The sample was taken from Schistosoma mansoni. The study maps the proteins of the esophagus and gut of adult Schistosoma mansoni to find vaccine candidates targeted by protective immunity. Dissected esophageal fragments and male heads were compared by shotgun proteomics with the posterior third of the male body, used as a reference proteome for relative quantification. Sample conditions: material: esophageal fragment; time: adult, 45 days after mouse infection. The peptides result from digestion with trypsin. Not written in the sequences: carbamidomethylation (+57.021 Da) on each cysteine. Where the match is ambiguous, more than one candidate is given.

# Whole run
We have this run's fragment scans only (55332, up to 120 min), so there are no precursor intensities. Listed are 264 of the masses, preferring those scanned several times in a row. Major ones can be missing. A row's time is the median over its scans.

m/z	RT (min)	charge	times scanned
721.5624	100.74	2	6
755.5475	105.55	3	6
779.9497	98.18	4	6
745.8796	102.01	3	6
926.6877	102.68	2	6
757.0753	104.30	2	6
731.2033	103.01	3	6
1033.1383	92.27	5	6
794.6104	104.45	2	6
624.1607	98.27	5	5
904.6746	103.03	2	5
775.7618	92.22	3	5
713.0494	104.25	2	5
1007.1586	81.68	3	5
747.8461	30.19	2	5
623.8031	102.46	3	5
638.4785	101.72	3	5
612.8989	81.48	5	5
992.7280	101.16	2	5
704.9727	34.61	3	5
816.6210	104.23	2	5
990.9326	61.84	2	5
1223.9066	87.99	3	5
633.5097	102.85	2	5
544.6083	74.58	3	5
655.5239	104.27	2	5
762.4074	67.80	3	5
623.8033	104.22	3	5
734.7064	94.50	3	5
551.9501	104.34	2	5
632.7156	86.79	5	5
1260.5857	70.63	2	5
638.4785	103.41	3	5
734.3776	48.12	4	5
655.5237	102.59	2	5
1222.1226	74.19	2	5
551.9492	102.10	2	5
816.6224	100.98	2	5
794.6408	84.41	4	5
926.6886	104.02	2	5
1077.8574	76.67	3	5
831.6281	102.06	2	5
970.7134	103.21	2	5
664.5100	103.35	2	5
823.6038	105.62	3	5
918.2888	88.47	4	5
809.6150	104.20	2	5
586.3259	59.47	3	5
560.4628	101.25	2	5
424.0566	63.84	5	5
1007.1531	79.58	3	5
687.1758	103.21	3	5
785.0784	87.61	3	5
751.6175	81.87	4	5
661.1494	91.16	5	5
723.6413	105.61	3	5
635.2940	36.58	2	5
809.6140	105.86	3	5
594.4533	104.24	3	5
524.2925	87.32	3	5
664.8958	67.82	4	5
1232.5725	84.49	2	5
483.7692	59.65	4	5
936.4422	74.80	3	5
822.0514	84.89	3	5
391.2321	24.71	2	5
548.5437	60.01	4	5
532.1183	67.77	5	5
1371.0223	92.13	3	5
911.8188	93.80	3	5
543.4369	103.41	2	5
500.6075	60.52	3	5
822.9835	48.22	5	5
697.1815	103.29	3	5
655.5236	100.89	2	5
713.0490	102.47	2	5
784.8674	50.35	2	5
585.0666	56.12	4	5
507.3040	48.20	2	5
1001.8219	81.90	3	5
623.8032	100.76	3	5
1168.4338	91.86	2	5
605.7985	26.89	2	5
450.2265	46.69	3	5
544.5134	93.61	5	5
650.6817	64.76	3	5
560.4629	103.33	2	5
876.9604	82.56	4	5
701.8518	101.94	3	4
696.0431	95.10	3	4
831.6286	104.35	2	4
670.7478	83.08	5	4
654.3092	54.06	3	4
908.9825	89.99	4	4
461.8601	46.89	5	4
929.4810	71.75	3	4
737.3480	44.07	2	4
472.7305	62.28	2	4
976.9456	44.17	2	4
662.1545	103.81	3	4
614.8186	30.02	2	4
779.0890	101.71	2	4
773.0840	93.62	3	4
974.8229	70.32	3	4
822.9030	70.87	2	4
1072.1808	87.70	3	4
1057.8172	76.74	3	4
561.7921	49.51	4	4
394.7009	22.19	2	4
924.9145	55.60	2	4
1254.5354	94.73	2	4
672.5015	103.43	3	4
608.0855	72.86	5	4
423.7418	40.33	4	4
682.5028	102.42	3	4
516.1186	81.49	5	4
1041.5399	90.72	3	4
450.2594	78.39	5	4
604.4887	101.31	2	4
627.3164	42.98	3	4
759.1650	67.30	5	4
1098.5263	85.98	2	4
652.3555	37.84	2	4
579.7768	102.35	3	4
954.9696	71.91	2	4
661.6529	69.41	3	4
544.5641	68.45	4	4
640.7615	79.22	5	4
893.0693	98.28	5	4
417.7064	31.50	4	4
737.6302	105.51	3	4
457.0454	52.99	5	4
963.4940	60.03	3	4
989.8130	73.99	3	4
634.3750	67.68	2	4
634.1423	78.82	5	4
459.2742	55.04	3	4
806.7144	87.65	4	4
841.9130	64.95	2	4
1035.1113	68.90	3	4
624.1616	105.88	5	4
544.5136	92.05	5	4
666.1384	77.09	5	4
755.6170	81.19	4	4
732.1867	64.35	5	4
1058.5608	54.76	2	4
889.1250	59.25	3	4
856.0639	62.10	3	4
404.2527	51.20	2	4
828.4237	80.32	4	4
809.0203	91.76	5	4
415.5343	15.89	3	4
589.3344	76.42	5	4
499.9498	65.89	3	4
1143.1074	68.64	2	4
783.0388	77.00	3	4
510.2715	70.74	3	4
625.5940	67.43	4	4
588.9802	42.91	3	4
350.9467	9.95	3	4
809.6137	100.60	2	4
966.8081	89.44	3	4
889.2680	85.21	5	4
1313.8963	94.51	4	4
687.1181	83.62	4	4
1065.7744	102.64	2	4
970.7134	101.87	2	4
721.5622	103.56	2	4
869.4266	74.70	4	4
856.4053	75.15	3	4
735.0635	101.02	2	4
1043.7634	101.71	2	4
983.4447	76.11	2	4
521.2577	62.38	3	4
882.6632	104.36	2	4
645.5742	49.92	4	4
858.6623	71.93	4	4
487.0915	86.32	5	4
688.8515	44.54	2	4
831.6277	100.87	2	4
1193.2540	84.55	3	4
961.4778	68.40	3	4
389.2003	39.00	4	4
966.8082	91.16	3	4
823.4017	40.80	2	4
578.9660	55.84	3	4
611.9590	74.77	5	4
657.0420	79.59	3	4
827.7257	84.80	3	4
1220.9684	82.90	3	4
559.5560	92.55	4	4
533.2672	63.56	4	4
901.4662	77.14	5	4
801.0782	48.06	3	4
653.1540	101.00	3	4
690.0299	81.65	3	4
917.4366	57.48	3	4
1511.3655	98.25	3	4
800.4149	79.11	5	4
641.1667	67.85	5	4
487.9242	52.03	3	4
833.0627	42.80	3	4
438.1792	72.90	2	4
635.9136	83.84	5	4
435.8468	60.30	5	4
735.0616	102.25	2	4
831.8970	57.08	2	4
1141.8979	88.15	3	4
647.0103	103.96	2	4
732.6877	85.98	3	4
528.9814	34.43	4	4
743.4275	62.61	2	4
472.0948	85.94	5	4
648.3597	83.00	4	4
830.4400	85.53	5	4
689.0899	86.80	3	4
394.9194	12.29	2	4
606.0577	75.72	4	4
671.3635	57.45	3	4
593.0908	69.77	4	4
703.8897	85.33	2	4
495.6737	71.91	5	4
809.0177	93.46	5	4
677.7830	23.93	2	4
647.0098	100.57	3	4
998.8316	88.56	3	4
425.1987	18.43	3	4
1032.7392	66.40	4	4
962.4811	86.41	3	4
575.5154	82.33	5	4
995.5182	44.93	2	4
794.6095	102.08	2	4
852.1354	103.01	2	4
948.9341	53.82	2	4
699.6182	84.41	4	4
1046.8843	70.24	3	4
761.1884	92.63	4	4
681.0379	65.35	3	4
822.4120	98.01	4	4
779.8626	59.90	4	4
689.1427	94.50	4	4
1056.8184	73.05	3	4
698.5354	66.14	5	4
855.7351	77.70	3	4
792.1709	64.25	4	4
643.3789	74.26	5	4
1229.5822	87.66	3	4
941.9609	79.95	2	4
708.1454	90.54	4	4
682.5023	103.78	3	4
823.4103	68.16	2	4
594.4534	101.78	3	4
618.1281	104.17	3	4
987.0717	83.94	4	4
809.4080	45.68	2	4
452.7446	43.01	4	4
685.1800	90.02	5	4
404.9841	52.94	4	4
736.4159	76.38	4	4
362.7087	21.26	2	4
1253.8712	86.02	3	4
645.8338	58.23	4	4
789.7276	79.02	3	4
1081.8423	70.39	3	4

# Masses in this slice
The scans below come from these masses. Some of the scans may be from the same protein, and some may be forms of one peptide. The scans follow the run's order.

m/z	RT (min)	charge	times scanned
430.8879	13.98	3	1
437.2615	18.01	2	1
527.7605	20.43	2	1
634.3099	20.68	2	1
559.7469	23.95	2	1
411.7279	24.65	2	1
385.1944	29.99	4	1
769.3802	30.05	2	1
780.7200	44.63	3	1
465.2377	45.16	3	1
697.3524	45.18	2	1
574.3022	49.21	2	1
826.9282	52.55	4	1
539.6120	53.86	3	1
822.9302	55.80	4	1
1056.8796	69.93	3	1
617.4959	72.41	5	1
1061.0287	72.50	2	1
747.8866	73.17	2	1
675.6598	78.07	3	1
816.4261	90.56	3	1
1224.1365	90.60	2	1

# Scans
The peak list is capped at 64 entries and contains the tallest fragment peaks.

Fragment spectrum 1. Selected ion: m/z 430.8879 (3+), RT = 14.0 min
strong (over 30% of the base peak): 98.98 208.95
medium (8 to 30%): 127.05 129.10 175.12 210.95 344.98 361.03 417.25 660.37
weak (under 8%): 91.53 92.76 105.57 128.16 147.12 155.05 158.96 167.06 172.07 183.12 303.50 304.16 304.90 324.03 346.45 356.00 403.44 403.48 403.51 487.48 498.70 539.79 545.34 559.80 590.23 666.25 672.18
Hits: none found

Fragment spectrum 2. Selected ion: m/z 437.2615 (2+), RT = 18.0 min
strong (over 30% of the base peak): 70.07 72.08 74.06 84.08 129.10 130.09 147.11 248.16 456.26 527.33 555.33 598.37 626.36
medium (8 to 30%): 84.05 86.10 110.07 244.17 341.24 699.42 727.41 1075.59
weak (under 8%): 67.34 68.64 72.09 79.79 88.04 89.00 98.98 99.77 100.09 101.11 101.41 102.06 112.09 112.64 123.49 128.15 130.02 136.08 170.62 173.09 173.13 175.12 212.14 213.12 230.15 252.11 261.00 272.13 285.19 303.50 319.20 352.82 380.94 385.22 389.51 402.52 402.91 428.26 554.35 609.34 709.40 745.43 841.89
Hits:
- RDIAVATK	0.99
What each peak is: {"immonium V": 72.08, "immonium T": 74.06, "immonium K-NH3": 84.08, "immonium L/I": 86.10, "immonium D": 88.04, "immonium K": 101.11, "immonium R-NH3": 112.09, "y1-H2O+": 129.10, "y1-NH3+": 130.09, "y1+": 147.11, "internal AT": 173.09, "y2-H2O+": 230.15, "y2+": 248.16, "b2+": 272.13, "y3+": 319.20, "b3+": 385.22, "precursor-H2O++": 428.26, "b4+": 456.26, "a5+": 527.33, "b5+": 555.33, "a6+": 598.37, "b6-NH3+": 609.34, "b6+": 626.36, "a7+": 699.42, "b7-H2O+": 709.40, "b7+": 727.41}

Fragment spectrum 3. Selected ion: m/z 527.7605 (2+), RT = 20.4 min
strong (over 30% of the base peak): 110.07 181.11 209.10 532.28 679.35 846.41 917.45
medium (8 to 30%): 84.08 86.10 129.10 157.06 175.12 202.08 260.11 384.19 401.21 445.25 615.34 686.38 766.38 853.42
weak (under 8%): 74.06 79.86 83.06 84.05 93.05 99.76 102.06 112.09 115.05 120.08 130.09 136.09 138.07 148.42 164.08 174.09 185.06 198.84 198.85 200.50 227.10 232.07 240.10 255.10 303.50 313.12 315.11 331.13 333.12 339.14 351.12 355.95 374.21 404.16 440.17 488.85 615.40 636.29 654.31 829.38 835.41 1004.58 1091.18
Hits:
- HACATLPER	0.99
What each peak is: {"immonium T": 74.06, "immonium E-H2O": 84.05, "immonium L/I": 86.10, "immonium E": 102.06, "immonium H": 110.07, "immonium R-NH3": 112.09, "y1+": 175.12, "a2+": 181.11, "b2+": 209.10, "internal PE": 227.10, "internal AC": 232.07, "internal CAT-H2O": 315.11, "internal CAT": 333.12, "b3-H2O+": 351.12, "y3-NH3+": 384.19, "y3+": 401.21, "internal ACAT": 404.16, "b4+": 440.17, "y5+": 615.34, "b6-H2O+": 636.29, "b6+": 654.31, "y6+": 686.38, "y7-NH3+": 829.38, "y7+": 846.41, "y8+": 917.45}

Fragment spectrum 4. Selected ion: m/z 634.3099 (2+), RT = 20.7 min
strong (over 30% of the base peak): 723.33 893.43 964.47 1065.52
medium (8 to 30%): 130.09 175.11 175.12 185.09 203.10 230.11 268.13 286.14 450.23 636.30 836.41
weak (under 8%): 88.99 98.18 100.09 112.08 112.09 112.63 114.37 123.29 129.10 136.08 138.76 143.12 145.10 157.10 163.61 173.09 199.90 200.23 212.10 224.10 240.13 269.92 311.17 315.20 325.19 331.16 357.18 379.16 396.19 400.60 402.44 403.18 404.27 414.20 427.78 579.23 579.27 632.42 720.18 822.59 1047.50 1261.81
Hits:
- TTTAGISGESSTR	0.99
What each peak is: {"immonium R-NH3": 112.09, "internal TA-CO": 145.10, "internal TA": 173.09, "a2+": 175.11, "y1+": 175.12, "b2-H2O+": 185.09, "b2+": 203.10, "internal TAG-H2O": 212.10, "internal TAG": 230.11, "b3-H2O+": 286.14, "internal TTAG": 331.16, "b4-H2O+": 357.18, "b5-H2O+": 414.20, "y4+": 450.23, "y5+": 579.27, "y6+": 636.30, "y7+": 723.33, "y8+": 836.41, "y9+": 893.43, "y10+": 964.47, "y11-H2O+": 1047.50, "y11+": 1065.52}

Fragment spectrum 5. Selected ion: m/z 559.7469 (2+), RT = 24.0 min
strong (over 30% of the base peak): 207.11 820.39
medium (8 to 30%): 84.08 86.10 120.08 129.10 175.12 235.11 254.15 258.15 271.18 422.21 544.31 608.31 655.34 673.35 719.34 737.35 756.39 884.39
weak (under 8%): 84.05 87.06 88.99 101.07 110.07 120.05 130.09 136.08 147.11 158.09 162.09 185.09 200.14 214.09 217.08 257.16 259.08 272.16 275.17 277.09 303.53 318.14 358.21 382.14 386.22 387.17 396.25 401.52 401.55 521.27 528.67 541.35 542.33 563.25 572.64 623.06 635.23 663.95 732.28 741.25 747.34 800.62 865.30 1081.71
Hits: no reliable match

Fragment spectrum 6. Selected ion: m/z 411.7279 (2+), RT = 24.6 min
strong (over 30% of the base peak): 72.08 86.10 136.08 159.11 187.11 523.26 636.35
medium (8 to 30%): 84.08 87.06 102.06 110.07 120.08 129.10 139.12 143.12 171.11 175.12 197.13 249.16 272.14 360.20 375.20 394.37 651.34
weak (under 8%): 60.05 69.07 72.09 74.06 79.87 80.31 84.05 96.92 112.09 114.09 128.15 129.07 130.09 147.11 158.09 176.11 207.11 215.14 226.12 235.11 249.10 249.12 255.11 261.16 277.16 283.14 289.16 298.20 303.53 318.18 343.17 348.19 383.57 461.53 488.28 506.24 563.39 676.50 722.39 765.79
Hits:
- SVIYANR	0.99
What each peak is: {"a1+": 60.05, "immonium V": 72.08, "immonium L/I": 86.10, "immonium N": 87.06, "immonium R-NH3": 112.09, "immonium Y": 136.08, "y1-NH3+": 158.09, "a2+": 159.11, "y1+": 175.12, "b2+": 187.11, "internal YA-CO": 207.11, "internal YA": 235.11, "internal IY-CO": 249.16, "y2-NH3+": 272.14, "internal IY": 277.16, "y2+": 289.16, "y3-NH3+": 343.17, "internal IYA": 348.19, "y3+": 360.20, "y4-NH3+": 506.24, "y4+": 523.26, "y5+": 636.35}

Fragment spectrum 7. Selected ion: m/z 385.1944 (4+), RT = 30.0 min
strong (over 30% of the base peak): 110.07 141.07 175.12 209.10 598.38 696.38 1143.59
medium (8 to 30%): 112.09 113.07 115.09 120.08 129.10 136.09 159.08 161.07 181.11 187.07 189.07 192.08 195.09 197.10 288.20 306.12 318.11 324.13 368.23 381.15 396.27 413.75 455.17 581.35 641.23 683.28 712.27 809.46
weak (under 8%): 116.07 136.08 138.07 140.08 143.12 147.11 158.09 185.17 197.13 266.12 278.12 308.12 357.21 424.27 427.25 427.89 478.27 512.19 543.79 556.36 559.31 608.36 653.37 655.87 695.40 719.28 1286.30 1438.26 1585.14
Hits:
- ADAHGMEIDGRPIR	0.99
What each peak is: {"immonium R-NH3": 112.09, "y1-NH3+": 158.09, "a2+": 159.08, "internal GM-CO": 161.07, "y1+": 175.12, "internal AH-CO": 181.11, "b2+": 187.07, "internal GM": 189.07, "internal HG": 195.09, "internal AH": 209.10, "internal AHG": 266.12, "y2+": 288.20, "internal GME": 318.11, "internal DAH": 324.13, "y6++": 357.21, "y3-NH3+": 368.23, "internal DAHG": 381.15, "y7++": 413.75, "internal GRPI": 424.27, "internal HGME": 455.17, "y8++": 478.27, "y9++": 543.79, "y5-NH3+": 581.35, "y5+": 598.38, "y6-H2O+": 695.40, "y6-NH3+": 696.38, "b7+": 712.27, "y7-NH3+": 809.46, "y10+": 1143.59}

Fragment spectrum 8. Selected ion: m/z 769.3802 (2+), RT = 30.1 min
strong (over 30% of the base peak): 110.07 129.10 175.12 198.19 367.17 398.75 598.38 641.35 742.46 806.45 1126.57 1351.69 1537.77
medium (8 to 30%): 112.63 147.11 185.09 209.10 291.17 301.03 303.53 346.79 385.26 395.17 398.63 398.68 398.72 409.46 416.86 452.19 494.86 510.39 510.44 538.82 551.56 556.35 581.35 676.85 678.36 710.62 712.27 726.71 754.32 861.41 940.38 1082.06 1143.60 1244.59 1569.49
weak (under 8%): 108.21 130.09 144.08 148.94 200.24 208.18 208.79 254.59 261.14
Same neutral mass as scan 7, at another charge and at about the same time. Shared peaks include scan 7's b7+, y1+, y5+ and y10+.
Hits:
- ADAHGMEIDGRPIR	0.99
What each peak is: {"immonium H": 110.07, "y1+": 175.12, "a4+": 367.17, "y3+": 385.26, "b4+": 395.17, "b5+": 452.19, "y5-NH3+": 581.35, "y5+": 598.38, "b7+": 712.27, "b9+": 940.38, "y10-NH3+": 1126.57, "y10+": 1143.60, "y12+": 1351.69, "precursor+": 1537.77}

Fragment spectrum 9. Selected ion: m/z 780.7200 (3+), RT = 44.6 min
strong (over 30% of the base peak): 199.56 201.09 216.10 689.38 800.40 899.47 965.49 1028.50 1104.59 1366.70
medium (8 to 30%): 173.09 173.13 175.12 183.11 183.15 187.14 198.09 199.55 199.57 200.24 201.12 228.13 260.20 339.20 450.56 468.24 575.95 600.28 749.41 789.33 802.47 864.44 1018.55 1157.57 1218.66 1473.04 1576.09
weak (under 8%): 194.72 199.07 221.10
Hits:
- EAINTSQETPLQEVVTNHSSR	0.90
What each peak is: {"a2+": 173.09, "y1+": 175.12, "b2+": 201.09, "internal PLQ": 339.20, "internal PLQE": 468.24, "y5+": 600.28, "y7+": 800.40, "y8+": 899.47, "y9+": 1028.50, "y12+": 1366.70}

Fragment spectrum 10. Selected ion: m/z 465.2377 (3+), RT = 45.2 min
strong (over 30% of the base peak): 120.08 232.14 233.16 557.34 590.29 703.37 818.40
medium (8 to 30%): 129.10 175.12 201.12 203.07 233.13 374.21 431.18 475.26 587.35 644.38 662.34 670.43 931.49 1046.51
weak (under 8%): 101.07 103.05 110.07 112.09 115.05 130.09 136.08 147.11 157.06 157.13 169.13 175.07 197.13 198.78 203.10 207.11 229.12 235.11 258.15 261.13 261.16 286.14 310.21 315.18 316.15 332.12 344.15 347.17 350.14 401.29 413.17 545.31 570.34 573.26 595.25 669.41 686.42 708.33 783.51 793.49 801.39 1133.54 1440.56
Hits:
- LFSDLDIDKDGR	0.99
What each peak is: {"immonium R-NH3": 112.09, "immonium F": 120.08, "internal SD-CO": 175.07, "y1+": 175.12, "internal DL-CO": 201.12, "internal SD": 203.07, "internal FS-CO": 207.11, "internal DL": 229.12, "y2+": 232.14, "a2+": 233.16, "internal FS": 235.11, "b2+": 261.16, "internal SDL": 316.15, "internal FSD-H2O": 332.12, "internal DLD": 344.15, "y3+": 347.17, "internal FSD": 350.14, "internal SDLD": 431.18, "y4+": 475.26, "y5-NH3+": 573.26, "y5+": 590.29, "y6+": 703.37, "y7+": 818.40, "y8+": 931.49, "y9+": 1046.51, "y10+": 1133.54}
Another precursor seems to contribute: M[Oxidation]LLPLATR/2 at m/z 465.78, with b2+ 261.13, b3+ 374.21, y5+ 557.34, y6+ 670.43, y7+ 783.51

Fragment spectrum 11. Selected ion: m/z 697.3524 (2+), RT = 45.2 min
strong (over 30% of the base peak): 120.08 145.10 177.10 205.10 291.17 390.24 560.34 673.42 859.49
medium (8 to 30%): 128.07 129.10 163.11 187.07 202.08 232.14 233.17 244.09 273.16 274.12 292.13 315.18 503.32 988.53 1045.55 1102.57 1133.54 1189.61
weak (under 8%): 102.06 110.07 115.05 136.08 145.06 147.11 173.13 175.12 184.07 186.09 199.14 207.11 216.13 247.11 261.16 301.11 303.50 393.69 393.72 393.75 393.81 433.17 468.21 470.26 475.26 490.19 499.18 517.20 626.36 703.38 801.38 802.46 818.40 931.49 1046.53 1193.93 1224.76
The same neutral mass as scan 10, at another charge and at about the same time. Recurring here: scan 10's y1+, y2+, y4+, y6+, y7+, y8+, y9+ and y10+.
Hits:
- LFSDLDIDKDGR	0.99
What each peak is: {"immonium F": 120.08, "y1+": 175.12, "y2+": 232.14, "a2+": 233.17, "b2+": 261.16, "y4+": 475.26, "y6+": 703.38, "y7-NH3+": 801.38, "y7+": 818.40, "y8+": 931.49, "y9+": 1046.53, "y10+": 1133.54}

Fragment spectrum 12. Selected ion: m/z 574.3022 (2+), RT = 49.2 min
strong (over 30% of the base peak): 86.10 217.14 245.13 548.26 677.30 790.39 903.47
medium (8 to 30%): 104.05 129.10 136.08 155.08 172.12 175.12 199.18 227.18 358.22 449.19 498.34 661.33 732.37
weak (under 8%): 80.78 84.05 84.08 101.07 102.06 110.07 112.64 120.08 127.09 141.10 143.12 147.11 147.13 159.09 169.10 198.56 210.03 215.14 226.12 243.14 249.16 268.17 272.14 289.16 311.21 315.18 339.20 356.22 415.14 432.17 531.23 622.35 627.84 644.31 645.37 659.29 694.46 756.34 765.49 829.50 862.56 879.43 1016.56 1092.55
Hits:
- MIILEVCNR	0.99
What each peak is: {"immonium E-H2O": 84.05, "immonium L/I": 86.10, "immonium E": 102.06, "immonium M": 104.05, "y1+": 175.12, "internal II-CO": 199.18, "internal LE-CO": 215.14, "a2+": 217.14, "internal II": 227.18, "internal LE": 243.14, "b2+": 245.13, "y2-NH3+": 272.14, "y2+": 289.16, "internal ILE": 356.22, "b3+": 358.22, "y3-NH3+": 432.17, "y3+": 449.19, "y4-NH3+": 531.23, "y4+": 548.26, "y5-H2O+": 659.29, "y5+": 677.30, "y6+": 790.39, "y7+": 903.47, "y8+": 1016.56}

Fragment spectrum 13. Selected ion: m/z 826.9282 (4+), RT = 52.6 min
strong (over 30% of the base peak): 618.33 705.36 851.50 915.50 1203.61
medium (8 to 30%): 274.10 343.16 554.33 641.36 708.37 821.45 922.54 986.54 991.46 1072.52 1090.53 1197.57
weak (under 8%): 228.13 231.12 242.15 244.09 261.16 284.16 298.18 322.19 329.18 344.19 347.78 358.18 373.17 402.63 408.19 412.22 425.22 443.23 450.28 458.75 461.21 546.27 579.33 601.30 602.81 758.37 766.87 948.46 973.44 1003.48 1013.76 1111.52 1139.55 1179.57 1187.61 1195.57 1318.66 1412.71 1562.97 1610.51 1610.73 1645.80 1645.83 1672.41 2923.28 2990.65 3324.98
Hits:
- AHIEHSTNTVINTNITTVSGEVAPISPLM[Oxidation]NK	0.90
What each peak is: {"internal IN": 228.13, "y2+": 261.16, "internal SGE": 274.10, "internal PIS": 298.18, "b3+": 322.19, "internal INT": 329.18, "y3-CH4SO+": 344.19, "internal PLM[Oxidation]": 358.18, "internal VSGE": 373.17, "y3+": 408.19, "internal INTN": 443.23, "y5-CH4SO+": 554.33, "y5-NH3+": 601.30, "y5+": 618.33, "y6-CH4SO+": 641.36, "y6+": 705.36, "b14++": 766.87, "y8-CH4SO+": 851.50, "y8+": 915.50, "y9-CH4SO+": 922.54, "b9-H2O+": 973.44, "y9+": 986.54, "b9+": 991.46, "b10-H2O+": 1072.52, "b10+": 1090.53, "b11+": 1203.61, "b15+": 1645.83}

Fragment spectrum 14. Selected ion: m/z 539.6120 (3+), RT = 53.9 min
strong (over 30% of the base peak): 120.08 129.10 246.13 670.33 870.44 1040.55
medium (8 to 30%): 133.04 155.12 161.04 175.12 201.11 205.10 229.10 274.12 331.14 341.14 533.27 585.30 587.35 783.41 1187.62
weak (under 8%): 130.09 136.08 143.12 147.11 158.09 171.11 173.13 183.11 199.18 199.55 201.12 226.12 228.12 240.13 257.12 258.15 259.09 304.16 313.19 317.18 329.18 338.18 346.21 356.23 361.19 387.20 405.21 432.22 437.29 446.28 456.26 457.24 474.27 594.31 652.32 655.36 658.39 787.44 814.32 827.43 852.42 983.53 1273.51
Hits:
- CLGVFGLSLHTQER	0.99
What each peak is: {"immonium F": 120.08, "a1+": 133.04, "internal LG-CO": 143.12, "y1-NH3+": 158.09, "internal LG": 171.11, "internal LS-CO": 173.13, "y1+": 175.12, "internal LS-H2O": 183.11, "internal LS": 201.12, "internal FG": 205.10, "internal GLS-H2O": 240.13, "a2+": 246.13, "internal GLS": 258.15, "b2+": 274.12, "y2+": 304.16, "b3+": 331.14, "internal SLH": 338.18, "internal GVFG": 361.19, "internal FGLS": 405.21, "y3+": 432.22, "y4+": 533.27, "y10-H2O++": 585.30, "y10++": 594.31, "y5-H2O+": 652.32, "y5+": 670.33, "y6+": 783.41, "y7+": 870.44, "y8+": 983.53, "y9+": 1040.55, "y10+": 1187.62}

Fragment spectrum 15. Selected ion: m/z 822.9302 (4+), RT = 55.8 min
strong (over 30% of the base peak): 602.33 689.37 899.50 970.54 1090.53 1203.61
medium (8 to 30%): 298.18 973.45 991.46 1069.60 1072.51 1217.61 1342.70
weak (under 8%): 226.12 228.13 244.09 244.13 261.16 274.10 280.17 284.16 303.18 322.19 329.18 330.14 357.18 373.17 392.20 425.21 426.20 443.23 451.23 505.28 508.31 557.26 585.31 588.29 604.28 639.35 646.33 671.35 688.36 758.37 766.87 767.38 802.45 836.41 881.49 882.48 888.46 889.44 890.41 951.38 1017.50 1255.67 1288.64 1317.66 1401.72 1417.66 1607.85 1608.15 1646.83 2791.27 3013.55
Against scan 13, this peptide measures about 15.99 Da lighter. Recurring here: that scan's b3+, b9+, b10+, b11+, b14++ and y2+. Shifted by that mass: that scan's y3+ to 392.20, y5+ to 602.33, y6+ to 689.37, y8+ to 899.50, y9+ to 970.54.
Hits:
- AHIEHSTNTVINTNITTVSGEVAPISPLMNK	0.99
What each peak is: {"b4++": 226.12, "internal IN": 228.13, "y2-NH3+": 244.13, "y2+": 261.16, "internal SGE": 274.10, "internal PIS-H2O": 280.17, "internal PIS": 298.18, "b3+": 322.19, "internal INT": 329.18, "internal NTN": 330.14, "internal GEVA": 357.18, "internal VSGE": 373.17, "y3+": 392.20, "internal INTN": 443.23, "b4+": 451.23, "y4+": 505.28, "internal PISPL": 508.31, "y5-NH3+": 585.31, "b5+": 588.29, "y5+": 602.33, "internal PISPLM": 639.35, "y6-H2O+": 671.35, "y6+": 689.37, "b14++": 766.87, "y7+": 802.45, "y8-H2O+": 881.49, "y8-NH3+": 882.48, "b8+": 890.41, "y8+": 899.50, "y9+": 970.54, "b9-H2O+": 973.45, "b9+": 991.46, "y10+": 1069.60, "b10-H2O+": 1072.51, "b10+": 1090.53, "b11+": 1203.61, "y12+": 1255.67, "b12+": 1317.66, "y13+": 1342.70}

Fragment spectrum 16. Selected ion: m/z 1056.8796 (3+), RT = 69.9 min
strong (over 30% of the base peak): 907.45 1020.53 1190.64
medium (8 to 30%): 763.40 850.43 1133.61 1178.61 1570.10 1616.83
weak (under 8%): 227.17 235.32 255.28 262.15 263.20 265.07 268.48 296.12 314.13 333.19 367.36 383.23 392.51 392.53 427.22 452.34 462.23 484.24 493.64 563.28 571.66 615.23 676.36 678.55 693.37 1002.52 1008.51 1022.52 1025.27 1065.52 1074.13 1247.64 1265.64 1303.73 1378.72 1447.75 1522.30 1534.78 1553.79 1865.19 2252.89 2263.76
Hits:
- LITNNHLSDGLSLSSPSELGILGSSLTEASR	0.90
What each peak is: {"b2+": 227.17, "y2+": 262.15, "internal PSE-H2O": 296.12, "internal PSE": 314.13, "y3+": 333.19, "internal PSEL": 427.22, "y4+": 462.23, "internal PSELG": 484.24, "y5+": 563.28, "y6+": 676.36, "b6+": 693.37, "y7+": 763.40, "y8+": 850.43, "y9+": 907.45, "y10-H2O+": 1002.52, "b9+": 1008.51, "y10+": 1020.53, "b10+": 1065.52, "y11+": 1133.61, "b11+": 1178.61, "y12+": 1190.64, "b12-H2O+": 1247.64, "b12+": 1265.64, "y13+": 1303.73, "b13+": 1378.72, "b14-H2O+": 1447.75, "b15-H2O+": 1534.78, "y16+": 1616.83}

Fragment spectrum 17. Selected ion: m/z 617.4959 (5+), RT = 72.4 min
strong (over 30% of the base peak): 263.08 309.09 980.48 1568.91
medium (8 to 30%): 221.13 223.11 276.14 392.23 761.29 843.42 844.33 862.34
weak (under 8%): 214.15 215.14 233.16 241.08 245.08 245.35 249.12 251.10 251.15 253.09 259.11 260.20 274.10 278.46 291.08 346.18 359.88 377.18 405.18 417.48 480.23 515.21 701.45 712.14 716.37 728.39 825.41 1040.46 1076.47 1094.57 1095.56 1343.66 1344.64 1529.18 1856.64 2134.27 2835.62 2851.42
Hits:
- GDTDKDETLTFQEFISYIHDTETHLK	0.90
What each peak is: {"y2+": 260.20, "b3+": 274.10, "internal TFQ": 377.18, "internal FQE": 405.18, "y6+": 728.39, "b7+": 761.29, "y7-H2O+": 825.41, "y7+": 843.42, "b8-H2O+": 844.33, "b8+": 862.34, "y8+": 980.48, "b10+": 1076.47, "y11+": 1343.66}

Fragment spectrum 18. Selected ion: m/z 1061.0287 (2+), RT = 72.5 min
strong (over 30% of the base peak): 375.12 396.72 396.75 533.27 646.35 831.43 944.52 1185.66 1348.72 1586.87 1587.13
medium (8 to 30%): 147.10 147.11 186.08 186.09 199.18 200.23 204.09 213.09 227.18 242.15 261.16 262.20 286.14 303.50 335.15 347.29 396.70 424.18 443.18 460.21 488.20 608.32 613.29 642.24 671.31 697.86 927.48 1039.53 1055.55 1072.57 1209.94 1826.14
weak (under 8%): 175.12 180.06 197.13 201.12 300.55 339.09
Hits:
- GSDDLGDLYLQLGQLSNANK	0.99
What each peak is: {"y1+": 147.11, "internal GQ": 186.09, "internal LS": 201.12, "internal LQ": 242.15, "y2+": 261.16, "internal DLG": 286.14, "b4+": 375.12, "b5+": 488.20, "y5+": 533.27, "b7-H2O+": 642.24, "y6+": 646.35, "y8+": 831.43, "y9-NH3+": 927.48, "y9+": 944.52, "y10-NH3+": 1055.55, "y10+": 1072.57, "y11+": 1185.66, "y12+": 1348.72}

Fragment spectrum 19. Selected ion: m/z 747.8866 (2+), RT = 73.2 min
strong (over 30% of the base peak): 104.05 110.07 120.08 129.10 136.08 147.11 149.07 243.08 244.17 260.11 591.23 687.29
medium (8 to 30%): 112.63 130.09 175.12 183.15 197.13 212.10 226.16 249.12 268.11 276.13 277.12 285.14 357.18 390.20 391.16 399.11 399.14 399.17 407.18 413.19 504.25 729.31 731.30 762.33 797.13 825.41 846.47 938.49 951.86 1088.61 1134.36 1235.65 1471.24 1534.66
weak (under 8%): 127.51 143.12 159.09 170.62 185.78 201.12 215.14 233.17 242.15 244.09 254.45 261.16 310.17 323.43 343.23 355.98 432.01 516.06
Hits:
- MQFELFQDIVPK	0.99
What each peak is: {"immonium M": 104.05, "immonium F": 120.08, "y1-H2O+": 129.10, "y1-NH3+": 130.09, "y1+": 147.11, "y2-H2O+": 226.16, "b2-NH3+": 243.08, "y2+": 244.17, "b2+": 260.11, "y3+": 343.23, "internal QDI": 357.18, "internal FEL": 390.20, "internal FQD": 391.16, "b3+": 407.18, "internal LFQD": 504.25, "y7+": 846.47, "y9+": 1088.61}

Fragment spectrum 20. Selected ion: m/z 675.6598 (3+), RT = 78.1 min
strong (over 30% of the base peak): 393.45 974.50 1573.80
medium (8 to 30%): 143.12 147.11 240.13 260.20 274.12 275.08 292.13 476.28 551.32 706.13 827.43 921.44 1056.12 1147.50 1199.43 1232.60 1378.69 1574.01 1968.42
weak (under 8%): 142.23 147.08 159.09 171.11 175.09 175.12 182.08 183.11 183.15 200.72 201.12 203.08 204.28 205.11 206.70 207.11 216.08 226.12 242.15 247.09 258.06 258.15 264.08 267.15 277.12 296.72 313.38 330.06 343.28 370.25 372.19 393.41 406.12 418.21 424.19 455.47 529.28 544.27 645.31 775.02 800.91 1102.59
Hits:
- NCMAAVFEKFFEYQIK	0.99
What each peak is: {"y1+": 147.11, "internal AAV": 242.15, "a2+": 247.09, "b2-NH3+": 258.06, "y2+": 260.20, "internal MAA": 274.12, "b2+": 275.08, "y3-H2O+": 370.25, "b3+": 406.12, "internal FFE": 424.19, "y4+": 551.32, "y6+": 827.43, "y7+": 974.50, "y8+": 1102.59, "y10+": 1378.69}

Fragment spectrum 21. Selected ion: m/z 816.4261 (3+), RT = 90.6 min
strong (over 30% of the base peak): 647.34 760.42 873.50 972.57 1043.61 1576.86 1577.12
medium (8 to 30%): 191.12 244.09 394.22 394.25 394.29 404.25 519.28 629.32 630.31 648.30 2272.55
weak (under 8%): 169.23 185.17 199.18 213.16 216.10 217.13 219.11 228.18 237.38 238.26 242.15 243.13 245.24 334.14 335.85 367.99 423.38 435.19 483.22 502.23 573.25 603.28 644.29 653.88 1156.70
Hits:
- AFDTNVASLENELAVLIQDGSIK	0.99
What each peak is: {"internal VL-CO": 185.17, "a2+": 191.12, "internal VL": 213.16, "internal TN": 216.10, "b2+": 219.11, "internal IQ": 242.15, "internal LE": 243.13, "internal EN": 244.09, "b3+": 334.14, "y4+": 404.25, "b4+": 435.19, "y5+": 519.28, "y6-H2O+": 629.32, "y6-NH3+": 630.31, "y6+": 647.34, "b6+": 648.30, "y7+": 760.42, "y8+": 873.50, "y9+": 972.57, "y10+": 1043.61, "y11+": 1156.70}

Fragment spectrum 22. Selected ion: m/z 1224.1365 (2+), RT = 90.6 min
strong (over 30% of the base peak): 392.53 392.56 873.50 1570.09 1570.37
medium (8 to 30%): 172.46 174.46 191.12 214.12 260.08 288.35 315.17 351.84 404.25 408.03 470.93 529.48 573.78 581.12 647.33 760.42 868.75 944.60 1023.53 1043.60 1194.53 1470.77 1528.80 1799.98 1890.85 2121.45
The same neutral mass as scan 21, at another charge and at about the same time. Shared peaks include that scan's y4+, y6+, y7+, y8+ and y10+.
Hits:
- AFDTNVASLENELAVLIQDGSIK	0.90
What each peak is: {"a2+": 191.12, "internal TNV": 315.17, "y4+": 404.25, "y6+": 647.33, "y7+": 760.42, "y8+": 873.50, "y10+": 1043.60, "y14+": 1528.80, "y17+": 1799.98}

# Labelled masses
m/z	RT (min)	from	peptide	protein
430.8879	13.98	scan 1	not assigned	-
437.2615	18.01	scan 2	RDIAVATK	Putative tetratricopeptide protein (G4VA50)
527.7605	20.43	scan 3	HACATLPER	Putative tetratricopeptide protein (G4VA50)
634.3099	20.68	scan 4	TTTAGISGESSTR	Putative cop9 signalosome complex subunit (A0A3Q0KN54)
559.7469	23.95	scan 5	not assigned	-
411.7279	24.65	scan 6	SVIYANR	Putative tetratricopeptide protein (G4VA50)
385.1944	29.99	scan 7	ADAHGMEIDGRPIR	Transformer-2-related (G4VPR1)
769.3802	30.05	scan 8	ADAHGMEIDGRPIR	Transformer-2-related (G4VPR1)
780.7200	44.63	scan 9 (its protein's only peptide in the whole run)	EAINTSQETPLQEVVTNHSSR	LisH domain-containing protein (A0A5K4FC28) (rests on one peptide)
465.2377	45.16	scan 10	LFSDLDIDKDGR	Mitochondrial carrier protein-related (G4VEN7)
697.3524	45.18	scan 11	LFSDLDIDKDGR	Mitochondrial carrier protein-related (G4VEN7)
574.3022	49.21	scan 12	MIILEVCNR	Arp2/3 complex 34 kDa subunit (G4VMP1)
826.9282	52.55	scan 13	AHIEHSTNTVINTNITTVSGEVAPISPLM[Oxidation]NK	Arp2/3 complex 34 kDa subunit (G4VMP1)
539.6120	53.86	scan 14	CLGVFGLSLHTQER	Transformer-2-related (G4VPR1)
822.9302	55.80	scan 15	AHIEHSTNTVINTNITTVSGEVAPISPLMNK	Arp2/3 complex 34 kDa subunit (G4VMP1)
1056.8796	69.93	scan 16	LITNNHLSDGLSLSSPSELGILGSSLTEASR	Putative cop9 signalosome complex subunit (A0A3Q0KN54)
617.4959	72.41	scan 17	GDTDKDETLTFQEFISYIHDTETHLK	Mitochondrial carrier protein-related (G4VEN7)
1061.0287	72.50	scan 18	GSDDLGDLYLQLGQLSNANK	Putative cop9 signalosome complex subunit (A0A3Q0KN54)
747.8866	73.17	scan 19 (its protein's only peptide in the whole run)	MQFELFQDIVPK	Peptidyl-prolyl cis-trans isomerase (A0A3Q0KT21) (rests on one peptide)
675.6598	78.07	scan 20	NCMAAVFEKFFEYQIK	Arp2/3 complex 34 kDa subunit (G4VMP1)
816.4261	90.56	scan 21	AFDTNVASLENELAVLIQDGSIK	Putative cop9 signalosome complex subunit (A0A3Q0KN54)
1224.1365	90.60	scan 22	AFDTNVASLENELAVLIQDGSIK	Putative cop9 signalosome complex subunit (A0A3Q0KN54)

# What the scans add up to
- Scans 2, 3 and 6: 3 peptides of Putative tetratricopeptide protein (G4VA50). These scans cover residues 65-72, 107-113 and 179-187 of its 245 residues.
- Scans 4, 16, 18, 21 and 22: 4 peptides of Putative cop9 signalosome complex subunit (A0A3Q0KN54). These scans cover residues 118-148, 203-222, 303-315 and 504-526 of its 593 residues.
- Scans 7, 8 and 14: 2 peptides of Transformer-2-related (G4VPR1). These scans cover residues 76-89 and 134-147 of its 198 residues.
- Scans 10, 11 and 17: 2 peptides of Mitochondrial carrier protein-related (G4VEN7). These scans cover residues 15-26 and 57-82 of its 473 residues.
- Scans 12, 13, 15 and 20: 3 peptides of Arp2/3 complex 34 kDa subunit (G4VMP1). These scans cover residues 1-9, 119-134 and 283-313 of its 329 residues.